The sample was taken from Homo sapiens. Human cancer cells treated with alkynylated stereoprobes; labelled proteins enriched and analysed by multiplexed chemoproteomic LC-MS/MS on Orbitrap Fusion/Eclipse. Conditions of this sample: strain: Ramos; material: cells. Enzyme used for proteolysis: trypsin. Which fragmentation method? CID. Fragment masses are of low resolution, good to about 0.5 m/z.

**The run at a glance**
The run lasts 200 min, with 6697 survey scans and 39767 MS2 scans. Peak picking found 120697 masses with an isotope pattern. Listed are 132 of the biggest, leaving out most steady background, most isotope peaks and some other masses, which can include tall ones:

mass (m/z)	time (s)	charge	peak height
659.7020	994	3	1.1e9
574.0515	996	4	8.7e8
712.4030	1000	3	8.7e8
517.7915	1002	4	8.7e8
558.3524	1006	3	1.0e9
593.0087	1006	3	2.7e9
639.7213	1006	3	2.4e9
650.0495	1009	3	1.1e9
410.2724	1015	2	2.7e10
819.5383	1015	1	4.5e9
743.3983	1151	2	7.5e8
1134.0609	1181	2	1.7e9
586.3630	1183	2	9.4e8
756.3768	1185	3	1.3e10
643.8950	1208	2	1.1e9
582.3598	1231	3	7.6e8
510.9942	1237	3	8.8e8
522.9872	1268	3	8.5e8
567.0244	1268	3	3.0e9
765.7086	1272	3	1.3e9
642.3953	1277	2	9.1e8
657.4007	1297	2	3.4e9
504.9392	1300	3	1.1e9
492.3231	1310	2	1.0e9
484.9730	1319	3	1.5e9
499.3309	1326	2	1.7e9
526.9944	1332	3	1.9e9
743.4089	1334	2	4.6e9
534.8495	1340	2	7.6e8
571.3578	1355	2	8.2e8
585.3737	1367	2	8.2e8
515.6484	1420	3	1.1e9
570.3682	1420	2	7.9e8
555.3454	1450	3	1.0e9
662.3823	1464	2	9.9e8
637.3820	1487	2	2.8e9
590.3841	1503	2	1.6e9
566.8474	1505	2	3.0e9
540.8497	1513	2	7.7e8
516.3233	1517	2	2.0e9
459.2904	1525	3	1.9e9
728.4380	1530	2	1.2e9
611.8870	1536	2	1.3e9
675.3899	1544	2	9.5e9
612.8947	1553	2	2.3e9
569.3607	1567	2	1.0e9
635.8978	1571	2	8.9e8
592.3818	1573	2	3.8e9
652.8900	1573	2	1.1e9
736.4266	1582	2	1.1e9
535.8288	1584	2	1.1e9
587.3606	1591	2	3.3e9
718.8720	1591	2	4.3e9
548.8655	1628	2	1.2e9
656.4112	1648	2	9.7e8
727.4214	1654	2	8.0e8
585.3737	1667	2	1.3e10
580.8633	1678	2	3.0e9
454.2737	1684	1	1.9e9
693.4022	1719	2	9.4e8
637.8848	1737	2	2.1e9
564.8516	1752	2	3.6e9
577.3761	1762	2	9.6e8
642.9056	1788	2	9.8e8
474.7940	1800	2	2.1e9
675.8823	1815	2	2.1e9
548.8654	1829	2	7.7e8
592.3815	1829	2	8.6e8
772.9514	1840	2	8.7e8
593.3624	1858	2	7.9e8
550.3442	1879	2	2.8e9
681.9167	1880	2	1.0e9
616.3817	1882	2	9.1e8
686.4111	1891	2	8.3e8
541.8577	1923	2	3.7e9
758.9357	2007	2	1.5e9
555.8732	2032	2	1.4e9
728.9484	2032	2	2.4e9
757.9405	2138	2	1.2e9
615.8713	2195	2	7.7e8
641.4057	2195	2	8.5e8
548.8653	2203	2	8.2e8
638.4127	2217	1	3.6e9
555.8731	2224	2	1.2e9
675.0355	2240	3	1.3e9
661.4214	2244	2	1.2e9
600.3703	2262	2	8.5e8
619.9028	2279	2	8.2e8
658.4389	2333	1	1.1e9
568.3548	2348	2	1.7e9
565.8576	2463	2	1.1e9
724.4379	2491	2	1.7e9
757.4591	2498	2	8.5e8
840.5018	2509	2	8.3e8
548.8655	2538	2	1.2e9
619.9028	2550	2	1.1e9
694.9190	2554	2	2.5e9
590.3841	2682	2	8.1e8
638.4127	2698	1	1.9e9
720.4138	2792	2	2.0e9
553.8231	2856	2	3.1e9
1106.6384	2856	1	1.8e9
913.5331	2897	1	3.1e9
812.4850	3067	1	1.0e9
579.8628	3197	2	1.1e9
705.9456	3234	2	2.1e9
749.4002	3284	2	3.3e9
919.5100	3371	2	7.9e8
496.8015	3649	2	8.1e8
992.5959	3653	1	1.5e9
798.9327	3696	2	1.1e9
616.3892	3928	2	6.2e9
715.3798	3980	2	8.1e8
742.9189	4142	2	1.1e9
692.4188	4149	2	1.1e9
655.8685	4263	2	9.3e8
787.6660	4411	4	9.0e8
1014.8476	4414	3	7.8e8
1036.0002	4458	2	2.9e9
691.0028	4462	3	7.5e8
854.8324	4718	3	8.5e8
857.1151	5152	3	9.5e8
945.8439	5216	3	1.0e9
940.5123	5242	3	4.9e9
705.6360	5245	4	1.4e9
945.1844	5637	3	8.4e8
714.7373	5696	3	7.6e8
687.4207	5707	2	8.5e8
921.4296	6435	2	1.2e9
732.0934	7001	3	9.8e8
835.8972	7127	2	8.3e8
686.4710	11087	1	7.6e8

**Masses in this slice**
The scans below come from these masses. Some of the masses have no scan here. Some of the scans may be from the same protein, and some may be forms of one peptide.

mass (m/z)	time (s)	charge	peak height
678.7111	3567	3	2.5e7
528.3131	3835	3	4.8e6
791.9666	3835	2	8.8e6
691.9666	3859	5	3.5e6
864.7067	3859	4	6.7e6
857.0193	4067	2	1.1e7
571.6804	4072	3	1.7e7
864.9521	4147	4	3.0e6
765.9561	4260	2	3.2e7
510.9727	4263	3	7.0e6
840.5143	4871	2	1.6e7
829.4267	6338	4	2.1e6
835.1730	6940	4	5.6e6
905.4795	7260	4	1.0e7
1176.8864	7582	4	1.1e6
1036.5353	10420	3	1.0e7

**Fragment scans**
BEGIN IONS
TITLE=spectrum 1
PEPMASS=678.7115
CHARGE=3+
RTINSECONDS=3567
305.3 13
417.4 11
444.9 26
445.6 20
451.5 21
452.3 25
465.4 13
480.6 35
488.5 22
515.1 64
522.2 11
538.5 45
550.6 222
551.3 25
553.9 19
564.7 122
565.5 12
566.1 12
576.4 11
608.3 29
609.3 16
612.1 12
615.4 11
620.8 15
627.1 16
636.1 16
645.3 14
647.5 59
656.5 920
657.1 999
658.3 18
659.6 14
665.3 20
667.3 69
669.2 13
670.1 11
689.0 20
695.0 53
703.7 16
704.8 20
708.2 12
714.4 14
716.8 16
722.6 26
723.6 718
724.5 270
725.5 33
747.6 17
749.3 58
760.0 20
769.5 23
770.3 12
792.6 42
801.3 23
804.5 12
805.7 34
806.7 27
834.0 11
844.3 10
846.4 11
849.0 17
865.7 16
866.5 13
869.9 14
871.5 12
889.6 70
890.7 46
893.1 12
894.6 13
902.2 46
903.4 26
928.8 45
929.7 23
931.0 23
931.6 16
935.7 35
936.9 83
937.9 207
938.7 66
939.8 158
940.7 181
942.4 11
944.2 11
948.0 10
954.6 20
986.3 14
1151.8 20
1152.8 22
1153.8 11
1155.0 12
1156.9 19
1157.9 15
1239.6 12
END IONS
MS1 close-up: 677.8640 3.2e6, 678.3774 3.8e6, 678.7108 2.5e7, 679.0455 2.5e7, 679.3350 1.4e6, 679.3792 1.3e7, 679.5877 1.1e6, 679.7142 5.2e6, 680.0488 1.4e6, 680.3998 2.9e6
Peak annotations:
* 538.5 = y4
* 667.3 = y5
* 550.6 = y6++
* 656.5 = y8++
* 452.3 = b1
* 723.6 = b4
* 935.7 = b6
* 749.3 = b8++
* 805.7 = b9++
* 724.5 = b4 isotope
First choice: (+304.21)-FGVDPDK(+304.21)ELSYR
Certainty: 0.99

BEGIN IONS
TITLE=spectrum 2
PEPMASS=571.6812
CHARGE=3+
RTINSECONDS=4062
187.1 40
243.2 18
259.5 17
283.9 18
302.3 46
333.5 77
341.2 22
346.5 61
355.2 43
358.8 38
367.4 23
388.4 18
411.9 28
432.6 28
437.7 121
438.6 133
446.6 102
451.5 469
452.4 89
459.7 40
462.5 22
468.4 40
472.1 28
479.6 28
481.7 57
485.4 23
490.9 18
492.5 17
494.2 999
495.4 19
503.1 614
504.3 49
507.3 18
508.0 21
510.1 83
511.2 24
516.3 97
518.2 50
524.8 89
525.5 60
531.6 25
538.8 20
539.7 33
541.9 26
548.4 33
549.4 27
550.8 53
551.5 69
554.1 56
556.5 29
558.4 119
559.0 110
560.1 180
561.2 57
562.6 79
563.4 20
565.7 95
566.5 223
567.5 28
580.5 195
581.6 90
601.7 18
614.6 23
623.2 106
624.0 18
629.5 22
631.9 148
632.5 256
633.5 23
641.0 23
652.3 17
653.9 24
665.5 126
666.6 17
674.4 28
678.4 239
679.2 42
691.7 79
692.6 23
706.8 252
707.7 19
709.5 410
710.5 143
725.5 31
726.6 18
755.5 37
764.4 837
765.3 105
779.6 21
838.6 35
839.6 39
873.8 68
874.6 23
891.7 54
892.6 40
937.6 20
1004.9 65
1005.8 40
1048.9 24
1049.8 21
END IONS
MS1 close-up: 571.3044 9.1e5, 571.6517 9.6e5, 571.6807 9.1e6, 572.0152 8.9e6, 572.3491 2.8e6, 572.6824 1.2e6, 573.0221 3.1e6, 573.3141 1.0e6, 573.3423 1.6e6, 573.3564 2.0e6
Peak annotations:
* 451.5 = y1
* 566.5 = y2
* 665.5 = y3
* 438.6 = y5++
* 629.5 = y8++
* 678.4 = y9++
* 706.8 = y10++
* 764.4 = y11++
* 510.1 = y11+++
* 187.1 = b2
* 302.3 = b3
* 725.5 = b7
* 838.6 = b8
* 468.4 = b9++
* 524.8 = b10++
* 631.9 = b12++
* 341.2 = b4-H2O
* 452.4 = y1 isotope
* 567.5 = y2 isotope
* 666.6 = y3 isotope
* 726.6 = b7 isotope
First choice: SVDGPIRLPIVDK(+304.21)
Certainty: 0.99

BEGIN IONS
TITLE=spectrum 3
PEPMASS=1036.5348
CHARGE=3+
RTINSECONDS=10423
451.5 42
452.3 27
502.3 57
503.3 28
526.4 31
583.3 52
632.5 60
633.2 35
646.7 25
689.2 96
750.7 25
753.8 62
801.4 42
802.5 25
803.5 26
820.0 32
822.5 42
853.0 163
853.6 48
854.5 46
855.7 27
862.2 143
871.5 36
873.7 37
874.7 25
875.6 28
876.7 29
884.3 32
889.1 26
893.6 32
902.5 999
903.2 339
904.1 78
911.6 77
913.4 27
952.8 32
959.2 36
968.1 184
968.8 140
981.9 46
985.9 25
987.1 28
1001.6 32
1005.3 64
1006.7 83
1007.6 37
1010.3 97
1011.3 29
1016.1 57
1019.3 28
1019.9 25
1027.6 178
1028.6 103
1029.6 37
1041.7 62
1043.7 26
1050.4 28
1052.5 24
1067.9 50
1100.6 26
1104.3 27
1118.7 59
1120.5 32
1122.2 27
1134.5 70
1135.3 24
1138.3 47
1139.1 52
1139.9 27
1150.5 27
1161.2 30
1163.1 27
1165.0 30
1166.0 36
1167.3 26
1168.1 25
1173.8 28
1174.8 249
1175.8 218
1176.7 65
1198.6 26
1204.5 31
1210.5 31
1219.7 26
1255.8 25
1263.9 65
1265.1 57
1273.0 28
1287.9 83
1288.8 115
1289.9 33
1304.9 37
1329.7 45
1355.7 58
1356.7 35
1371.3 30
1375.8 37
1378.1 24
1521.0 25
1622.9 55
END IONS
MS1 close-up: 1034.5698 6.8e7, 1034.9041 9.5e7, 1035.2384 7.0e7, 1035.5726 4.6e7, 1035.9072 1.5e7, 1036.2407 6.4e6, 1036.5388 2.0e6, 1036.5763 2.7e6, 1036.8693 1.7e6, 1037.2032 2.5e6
Peak annotations:
* 502.3 = y4
* 1027.6 = y10
* 1174.8 = y11
* 1287.9 = y12
* 646.7 = b3
* 1263.9 = b9
* 689.2 = b10++
* 902.5 = b14-H2O++
* 1028.6 = y10 isotope
* 1175.8 = y11 isotope
* 1265.1 = b9 isotope
First choice: (+304.21)-EVLSGFQVVLEDTVLFPEGGGQPDDR
Certainty: 0.90

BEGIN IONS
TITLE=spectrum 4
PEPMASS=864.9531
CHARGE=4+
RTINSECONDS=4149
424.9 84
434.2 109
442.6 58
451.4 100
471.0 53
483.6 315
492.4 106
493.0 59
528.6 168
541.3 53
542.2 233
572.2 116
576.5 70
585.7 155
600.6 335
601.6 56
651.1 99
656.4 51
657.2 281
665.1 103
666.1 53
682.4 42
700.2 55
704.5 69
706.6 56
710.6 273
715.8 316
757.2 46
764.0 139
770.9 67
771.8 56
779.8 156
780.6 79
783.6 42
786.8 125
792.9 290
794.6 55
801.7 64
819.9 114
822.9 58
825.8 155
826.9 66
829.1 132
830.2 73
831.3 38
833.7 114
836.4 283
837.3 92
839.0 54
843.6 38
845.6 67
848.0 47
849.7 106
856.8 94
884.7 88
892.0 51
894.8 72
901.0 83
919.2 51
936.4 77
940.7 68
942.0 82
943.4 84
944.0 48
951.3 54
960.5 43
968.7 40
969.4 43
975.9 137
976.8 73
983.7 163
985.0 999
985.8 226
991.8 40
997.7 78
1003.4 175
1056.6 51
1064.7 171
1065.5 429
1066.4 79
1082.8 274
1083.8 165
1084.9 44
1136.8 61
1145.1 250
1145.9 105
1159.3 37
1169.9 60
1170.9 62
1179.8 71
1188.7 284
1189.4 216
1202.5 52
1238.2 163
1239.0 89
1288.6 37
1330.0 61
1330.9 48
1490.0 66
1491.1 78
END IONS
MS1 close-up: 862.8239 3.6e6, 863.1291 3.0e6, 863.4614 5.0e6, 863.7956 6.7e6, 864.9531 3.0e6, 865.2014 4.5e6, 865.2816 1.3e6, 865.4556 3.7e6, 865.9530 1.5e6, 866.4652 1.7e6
Peak annotations:
* 451.4 = y1
* 940.7 = y3
* 528.6 = y4++
* 572.2 = y5++
* 665.1 = y7++
* 715.8 = y8++
* 779.8 = y9++
* 901.0 = y11++
* 985.0 = y13++
* 682.4 = b3
* 783.6 = b4
* 983.7 = b6
* 1065.5 = b16++
* 600.6 = y6++ or y11+++
* 1064.7 = y14++ or b7-H2O
First choice: (+304.21)-EFTTTVVSC(+57.02)C(+57.02)PAELQTEGSN(+0.98)GK(+304.21)K(+304.21)
Certainty: 0.95

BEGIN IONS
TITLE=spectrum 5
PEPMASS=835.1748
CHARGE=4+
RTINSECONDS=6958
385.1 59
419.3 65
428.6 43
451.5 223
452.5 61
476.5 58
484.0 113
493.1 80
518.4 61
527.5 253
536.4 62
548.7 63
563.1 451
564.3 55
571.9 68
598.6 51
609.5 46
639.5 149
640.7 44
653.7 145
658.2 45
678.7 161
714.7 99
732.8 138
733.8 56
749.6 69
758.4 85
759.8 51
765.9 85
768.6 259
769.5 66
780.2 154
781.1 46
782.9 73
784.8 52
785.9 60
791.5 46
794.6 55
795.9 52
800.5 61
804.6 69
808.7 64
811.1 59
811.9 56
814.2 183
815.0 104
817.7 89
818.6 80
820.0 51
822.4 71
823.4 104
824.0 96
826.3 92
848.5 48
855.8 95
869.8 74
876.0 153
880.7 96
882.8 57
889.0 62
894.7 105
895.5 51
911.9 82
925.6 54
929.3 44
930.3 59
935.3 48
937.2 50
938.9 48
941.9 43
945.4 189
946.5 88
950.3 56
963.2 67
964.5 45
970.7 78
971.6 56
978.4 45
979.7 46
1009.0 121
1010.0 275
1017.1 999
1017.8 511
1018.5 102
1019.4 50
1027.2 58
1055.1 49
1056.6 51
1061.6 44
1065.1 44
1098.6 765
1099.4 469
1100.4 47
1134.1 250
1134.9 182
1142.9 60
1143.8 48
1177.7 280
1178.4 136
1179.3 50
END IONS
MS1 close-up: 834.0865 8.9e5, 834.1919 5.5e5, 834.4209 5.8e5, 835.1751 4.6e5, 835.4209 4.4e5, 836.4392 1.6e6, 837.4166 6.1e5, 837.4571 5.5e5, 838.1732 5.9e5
Peak annotations: none
First choice: no reliable match

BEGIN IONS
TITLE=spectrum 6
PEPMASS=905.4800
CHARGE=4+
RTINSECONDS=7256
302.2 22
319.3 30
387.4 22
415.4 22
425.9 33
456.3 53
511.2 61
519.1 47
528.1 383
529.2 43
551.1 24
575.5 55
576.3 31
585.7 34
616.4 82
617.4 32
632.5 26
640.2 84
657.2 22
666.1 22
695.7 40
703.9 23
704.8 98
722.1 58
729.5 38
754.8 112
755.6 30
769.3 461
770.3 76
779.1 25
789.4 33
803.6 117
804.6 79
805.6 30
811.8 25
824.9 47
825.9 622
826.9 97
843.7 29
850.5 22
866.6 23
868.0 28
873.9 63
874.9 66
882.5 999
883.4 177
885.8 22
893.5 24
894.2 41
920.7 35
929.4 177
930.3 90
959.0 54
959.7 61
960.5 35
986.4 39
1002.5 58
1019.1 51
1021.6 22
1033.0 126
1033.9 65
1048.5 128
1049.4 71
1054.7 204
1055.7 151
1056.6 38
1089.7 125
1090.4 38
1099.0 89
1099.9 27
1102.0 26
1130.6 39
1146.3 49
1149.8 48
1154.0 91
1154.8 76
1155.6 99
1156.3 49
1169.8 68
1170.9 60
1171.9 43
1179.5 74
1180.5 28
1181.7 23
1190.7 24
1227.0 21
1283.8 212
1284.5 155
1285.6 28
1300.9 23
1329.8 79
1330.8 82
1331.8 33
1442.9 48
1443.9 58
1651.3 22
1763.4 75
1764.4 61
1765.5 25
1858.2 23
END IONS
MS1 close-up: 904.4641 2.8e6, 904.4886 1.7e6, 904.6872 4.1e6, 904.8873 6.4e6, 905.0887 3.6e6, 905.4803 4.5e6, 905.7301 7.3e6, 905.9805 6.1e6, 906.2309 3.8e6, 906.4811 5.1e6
Peak annotations:
* 319.3 = y3
* 456.3 = y4
* 616.4 = y5
* 729.5 = y6
* 1054.7 = y9
* 528.1 = y9++
* 1169.8 = y10
* 1329.8 = y11
* 1442.9 = y12
* 1149.8 = b5
* 640.2 = b6++
* 704.8 = b7++
* 769.3 = b8++
* 825.9 = b9++
* 882.5 = b10++
* 1033.0 = b13++
* 1651.3 = b23++
* 617.4 = y5 isotope
* 1055.7 = y9 isotope
* 1170.9 = y10 isotope
* 1330.8 = y11 isotope
First choice: (+304.21)-LK(+304.21)GIEEEEILPGFILC(+57.02)DPNNLC(+57.02)HSGR
Certainty: 0.99

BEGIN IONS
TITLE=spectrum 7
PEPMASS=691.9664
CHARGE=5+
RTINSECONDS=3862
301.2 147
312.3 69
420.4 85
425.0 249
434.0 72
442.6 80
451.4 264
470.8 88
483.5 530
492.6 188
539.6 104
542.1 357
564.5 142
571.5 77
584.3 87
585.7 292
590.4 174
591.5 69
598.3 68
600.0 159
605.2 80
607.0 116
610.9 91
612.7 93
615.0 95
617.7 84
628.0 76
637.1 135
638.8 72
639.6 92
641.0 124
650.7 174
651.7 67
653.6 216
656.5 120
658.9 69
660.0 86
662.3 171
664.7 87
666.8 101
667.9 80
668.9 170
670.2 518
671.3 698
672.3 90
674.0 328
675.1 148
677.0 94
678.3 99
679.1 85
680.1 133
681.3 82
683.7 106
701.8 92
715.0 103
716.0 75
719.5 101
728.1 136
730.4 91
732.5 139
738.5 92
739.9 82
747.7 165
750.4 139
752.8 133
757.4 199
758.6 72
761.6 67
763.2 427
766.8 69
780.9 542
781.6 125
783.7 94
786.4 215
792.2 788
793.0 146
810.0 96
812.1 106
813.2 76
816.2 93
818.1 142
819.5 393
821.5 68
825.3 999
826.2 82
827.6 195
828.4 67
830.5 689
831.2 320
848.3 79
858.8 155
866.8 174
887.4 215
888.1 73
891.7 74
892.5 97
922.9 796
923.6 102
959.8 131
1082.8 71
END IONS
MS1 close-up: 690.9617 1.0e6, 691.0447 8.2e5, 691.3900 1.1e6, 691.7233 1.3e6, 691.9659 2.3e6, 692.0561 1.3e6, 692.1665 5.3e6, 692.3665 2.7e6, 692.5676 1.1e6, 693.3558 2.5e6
Peak annotations:
* 451.4 = y1
* 571.5 = y5++
* 763.2 = y15+++
* 792.2 = y16+++
* 825.3 = y17+++
First choice: (+304.21)-EFTTTVVSC(+57.02)C(+57.02)PAELQTEGSNGK(+304.21)K(+304.21)
Certainty: 0.95

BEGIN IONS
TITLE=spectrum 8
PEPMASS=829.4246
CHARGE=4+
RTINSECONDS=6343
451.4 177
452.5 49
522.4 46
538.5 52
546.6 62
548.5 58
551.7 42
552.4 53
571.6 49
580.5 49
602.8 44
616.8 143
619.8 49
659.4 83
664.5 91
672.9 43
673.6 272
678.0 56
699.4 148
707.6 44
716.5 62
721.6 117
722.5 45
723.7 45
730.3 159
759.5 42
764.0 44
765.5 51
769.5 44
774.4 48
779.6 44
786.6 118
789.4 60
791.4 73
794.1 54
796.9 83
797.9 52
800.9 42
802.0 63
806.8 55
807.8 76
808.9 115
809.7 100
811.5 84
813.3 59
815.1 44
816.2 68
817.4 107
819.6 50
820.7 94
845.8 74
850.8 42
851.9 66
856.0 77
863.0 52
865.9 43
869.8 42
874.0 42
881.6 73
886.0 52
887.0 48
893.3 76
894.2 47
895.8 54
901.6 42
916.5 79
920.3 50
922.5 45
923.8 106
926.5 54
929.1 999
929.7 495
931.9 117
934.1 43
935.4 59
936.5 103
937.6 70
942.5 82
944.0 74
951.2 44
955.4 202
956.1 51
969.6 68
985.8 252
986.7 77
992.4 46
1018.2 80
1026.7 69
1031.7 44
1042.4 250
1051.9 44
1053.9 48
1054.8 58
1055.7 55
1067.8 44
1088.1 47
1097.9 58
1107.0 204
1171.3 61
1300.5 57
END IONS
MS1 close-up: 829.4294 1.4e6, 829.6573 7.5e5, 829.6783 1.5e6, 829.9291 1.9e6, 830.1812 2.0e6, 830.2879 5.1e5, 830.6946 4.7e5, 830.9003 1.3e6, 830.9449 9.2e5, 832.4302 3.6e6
Relative to scan 6, the neutral mass is about 304.22 Da lighter. Shifted by that mass, divided by the ion's charge: that scan's b8++ to 616.8, b9++ to 673.6, b10++ to 730.3.
Peak annotations:
* 929.1 = y16++
* 985.8 = y17++
* 1042.4 = y18++
* 1107.0 = y19++
* 923.8 = y24+++
* 716.5 = b4
* 616.8 = b8++
* 673.6 = b9++
* 730.3 = b10++
* 699.4 = b4-NH3
First choice: LK(+304.21)GIEEEEILPGFILC(+57.02)DPNNLC(+57.02)HSGR
Certainty: 0.75

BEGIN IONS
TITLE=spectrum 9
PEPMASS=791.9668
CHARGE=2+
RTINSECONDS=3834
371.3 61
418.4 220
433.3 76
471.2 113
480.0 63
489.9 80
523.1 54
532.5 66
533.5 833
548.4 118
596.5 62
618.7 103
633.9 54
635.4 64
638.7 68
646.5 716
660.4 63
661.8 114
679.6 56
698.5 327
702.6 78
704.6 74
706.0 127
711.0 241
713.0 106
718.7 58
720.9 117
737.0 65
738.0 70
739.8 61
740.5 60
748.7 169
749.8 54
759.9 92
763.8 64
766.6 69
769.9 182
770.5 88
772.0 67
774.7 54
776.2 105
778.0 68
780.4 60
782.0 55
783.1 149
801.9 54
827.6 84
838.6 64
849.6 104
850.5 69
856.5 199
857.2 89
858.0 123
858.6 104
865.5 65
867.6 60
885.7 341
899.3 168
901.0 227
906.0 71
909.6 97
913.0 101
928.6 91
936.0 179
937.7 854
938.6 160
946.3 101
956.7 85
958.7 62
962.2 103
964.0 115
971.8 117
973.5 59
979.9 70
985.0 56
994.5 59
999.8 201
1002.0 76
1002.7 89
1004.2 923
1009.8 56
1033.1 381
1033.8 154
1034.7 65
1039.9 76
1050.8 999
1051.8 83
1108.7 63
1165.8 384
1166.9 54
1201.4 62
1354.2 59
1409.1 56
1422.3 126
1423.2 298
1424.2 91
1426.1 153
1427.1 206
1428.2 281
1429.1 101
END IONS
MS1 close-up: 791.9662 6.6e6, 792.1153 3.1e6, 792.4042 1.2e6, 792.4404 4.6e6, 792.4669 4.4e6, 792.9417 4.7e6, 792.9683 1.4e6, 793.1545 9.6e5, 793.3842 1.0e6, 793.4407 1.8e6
Peak annotations:
* 698.5 = y7
* 937.7 = y10
* 1050.8 = y11
* 1165.8 = y12
* 418.4 = b1
* 533.5 = b2
* 646.5 = b3
* 885.7 = b6
* 1039.9 = b8
* 1409.1 = b12
* 867.6 = b6-H2O
* 618.7 = a3
* 783.1 = parent-H2O++
* 938.6 = y10 isotope
* 1051.8 = y11 isotope
* 1166.9 = y12 isotope
First choice: (+304.21)-LDLPAAPGAVQAR
Certainty: 0.99

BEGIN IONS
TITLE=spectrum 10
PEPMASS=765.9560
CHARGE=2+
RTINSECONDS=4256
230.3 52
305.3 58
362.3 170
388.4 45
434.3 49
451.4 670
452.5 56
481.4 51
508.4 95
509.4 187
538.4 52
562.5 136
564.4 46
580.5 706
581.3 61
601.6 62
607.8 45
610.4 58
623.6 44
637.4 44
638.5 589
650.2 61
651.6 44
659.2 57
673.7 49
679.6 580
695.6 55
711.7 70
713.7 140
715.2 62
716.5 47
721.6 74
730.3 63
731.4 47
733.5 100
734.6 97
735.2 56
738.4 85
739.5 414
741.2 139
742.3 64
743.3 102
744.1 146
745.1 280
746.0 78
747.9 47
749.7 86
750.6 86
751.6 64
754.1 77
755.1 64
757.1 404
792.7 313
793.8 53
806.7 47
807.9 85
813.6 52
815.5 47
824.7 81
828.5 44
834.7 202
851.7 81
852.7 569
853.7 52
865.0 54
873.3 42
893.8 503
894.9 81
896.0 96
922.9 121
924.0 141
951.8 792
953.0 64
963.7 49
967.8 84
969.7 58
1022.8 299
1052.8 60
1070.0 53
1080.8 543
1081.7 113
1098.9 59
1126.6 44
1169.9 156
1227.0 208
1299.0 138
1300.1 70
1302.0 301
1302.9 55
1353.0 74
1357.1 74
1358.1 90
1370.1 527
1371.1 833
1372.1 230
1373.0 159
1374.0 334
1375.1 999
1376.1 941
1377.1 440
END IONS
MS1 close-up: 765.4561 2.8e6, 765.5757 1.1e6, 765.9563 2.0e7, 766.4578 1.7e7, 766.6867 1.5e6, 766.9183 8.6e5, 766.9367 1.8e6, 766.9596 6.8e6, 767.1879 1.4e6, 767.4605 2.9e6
Peak annotations:
* 451.4 = y1
* 580.5 = y2
* 679.6 = y3
* 792.7 = y4
* 893.8 = y5
* 1022.8 = y6
* 1169.9 = y7
* 362.3 = b1
* 509.4 = b2
* 638.5 = b3
* 739.5 = b4
* 852.7 = b5
* 951.8 = b6
* 1080.8 = b7
* 562.5 = y2-H2O
* 721.6 = b4-H2O
* 834.7 = b5-H2O
* 481.4 = a2
* 757.1 = parent-H2O++
* 452.5 = y1 isotope
* 793.8 = y4 isotope
* 853.7 = b5 isotope
* 894.9 = y5 isotope
* 1081.7 = b7 isotope
First choice: (+304.21)-GFETLVEK(+304.21)
Certainty: 0.99

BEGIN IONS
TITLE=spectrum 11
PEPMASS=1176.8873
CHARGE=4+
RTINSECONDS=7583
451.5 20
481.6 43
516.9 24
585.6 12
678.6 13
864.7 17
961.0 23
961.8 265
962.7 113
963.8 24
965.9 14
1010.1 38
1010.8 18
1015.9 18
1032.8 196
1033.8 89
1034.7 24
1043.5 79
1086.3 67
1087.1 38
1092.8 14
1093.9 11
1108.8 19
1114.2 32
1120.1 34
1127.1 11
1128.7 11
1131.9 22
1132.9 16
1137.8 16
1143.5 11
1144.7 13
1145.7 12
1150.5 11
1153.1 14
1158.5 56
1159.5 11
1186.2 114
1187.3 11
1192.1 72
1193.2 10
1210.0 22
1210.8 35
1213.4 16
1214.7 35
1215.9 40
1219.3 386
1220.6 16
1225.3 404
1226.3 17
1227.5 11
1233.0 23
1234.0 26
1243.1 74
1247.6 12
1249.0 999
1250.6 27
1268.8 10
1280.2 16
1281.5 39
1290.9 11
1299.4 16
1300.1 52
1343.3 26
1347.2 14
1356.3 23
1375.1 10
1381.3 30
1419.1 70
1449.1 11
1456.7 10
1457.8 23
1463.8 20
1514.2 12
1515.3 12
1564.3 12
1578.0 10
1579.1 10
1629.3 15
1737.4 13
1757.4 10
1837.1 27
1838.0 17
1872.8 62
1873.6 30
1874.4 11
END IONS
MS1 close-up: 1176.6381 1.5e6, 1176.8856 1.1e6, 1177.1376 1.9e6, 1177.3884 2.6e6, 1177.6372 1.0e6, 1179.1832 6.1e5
Peak annotations:
* 451.5 = y1
* 961.8 = y6
* 481.6 = y6++
* 1032.8 = y7
* 516.9 = y7++
* 1131.9 = y8
* 1233.0 = y9
* 1300.1 = b18++
* 1356.3 = b19++
* 1837.1 = b28++
* 1225.3 = b28+++
* 1249.0 = b29+++
* 1381.3 = b33+++
* 1419.1 = b34+++
* 1215.9 = y9-NH3
* 1186.2 = b27-H2O+++
* 1219.3 = b28-H2O+++
* 1033.8 = y7 isotope
* 1132.9 = y8 isotope
First choice: (+304.21)-GQQ(+0.98)LVMMPNK(+304.21)HNVEVLGILSDDVETDTVAPGENLK(+304.21)
Certainty: 0.30
Runners-up: (+304.21)-GQ(+0.98)QLVMMPNK(+304.21)HNVEVLGILSDDVETDTVAPGENLK(+304.21) (confidence 0.30); (+304.21)-GQQLVMMPNK(+304.21)HNVEVLGILSDDVETDTVAPGENLK(+304.21) with an M+1 precursor (confidence 0.20); (+304.21)-GQQLVMMPN(+0.98)K(+304.21)HNVEVLGILSDDVETDTVAPGENLK(+304.21) (confidence 0.10)

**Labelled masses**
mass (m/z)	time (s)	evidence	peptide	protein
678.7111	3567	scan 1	(+304.21)-FGVDPDK(+304.21)ELSYR	CCNT1
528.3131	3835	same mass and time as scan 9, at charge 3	(+304.21)-LDLPAAPGAVQAR	PHRF1
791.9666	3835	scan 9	(+304.21)-LDLPAAPGAVQAR	PHRF1
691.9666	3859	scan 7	(+304.21)-EFTTTVVSC(+57.02)C(+57.02)PAELQTEGSNGK(+304.21)K(+304.21)	AARSD1
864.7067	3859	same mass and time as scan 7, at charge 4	(+304.21)-EFTTTVVSC(+57.02)C(+57.02)PAELQTEGSNGK(+304.21)K(+304.21)	AARSD1
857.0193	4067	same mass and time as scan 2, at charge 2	SVDGPIRLPIVDK(+304.21)	GSPT1
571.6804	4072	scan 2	SVDGPIRLPIVDK(+304.21)	GSPT1
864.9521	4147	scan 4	(+304.21)-EFTTTVVSC(+57.02)C(+57.02)PAELQTEGSN(+0.98)GK(+304.21)K(+304.21)	AARSD1
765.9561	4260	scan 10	(+304.21)-GFETLVEK(+304.21)	MTMR1
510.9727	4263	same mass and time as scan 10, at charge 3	(+304.21)-GFETLVEK(+304.21)	MTMR1
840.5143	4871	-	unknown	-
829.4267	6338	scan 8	LK(+304.21)GIEEEEILPGFILC(+57.02)DPNNLC(+57.02)HSGR (uncertain)	GSPT1, if the peptide is right
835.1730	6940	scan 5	unknown	-
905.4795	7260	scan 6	(+304.21)-LK(+304.21)GIEEEEILPGFILC(+57.02)DPNNLC(+57.02)HSGR	GSPT1
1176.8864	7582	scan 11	(+304.21)-GQQ(+0.98)LVMMPNK(+304.21)HNVEVLGILSDDVETDTVAPGENLK(+304.21) (modification uncertain)	GSPT1
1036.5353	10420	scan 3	(+304.21)-EVLSGFQVVLEDTVLFPEGGGQPDDR	AARSD1

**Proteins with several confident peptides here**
- Scans 2, 6 and 11: 3 peptides of Eukaryotic peptide chain release factor GTP-binding subunit ERF3A (GSPT1, P15170). These scans cover residues 297-309, 329-363 and 366-391 of its 499 residues. Scan 8 may belong here too.
- Scans 3, 4 and 7: 2 peptides of Alanyl-tRNA editing protein Aarsd1 (AARSD1, Q9BTE6). These scans cover residues 13-61 of its 412 residues.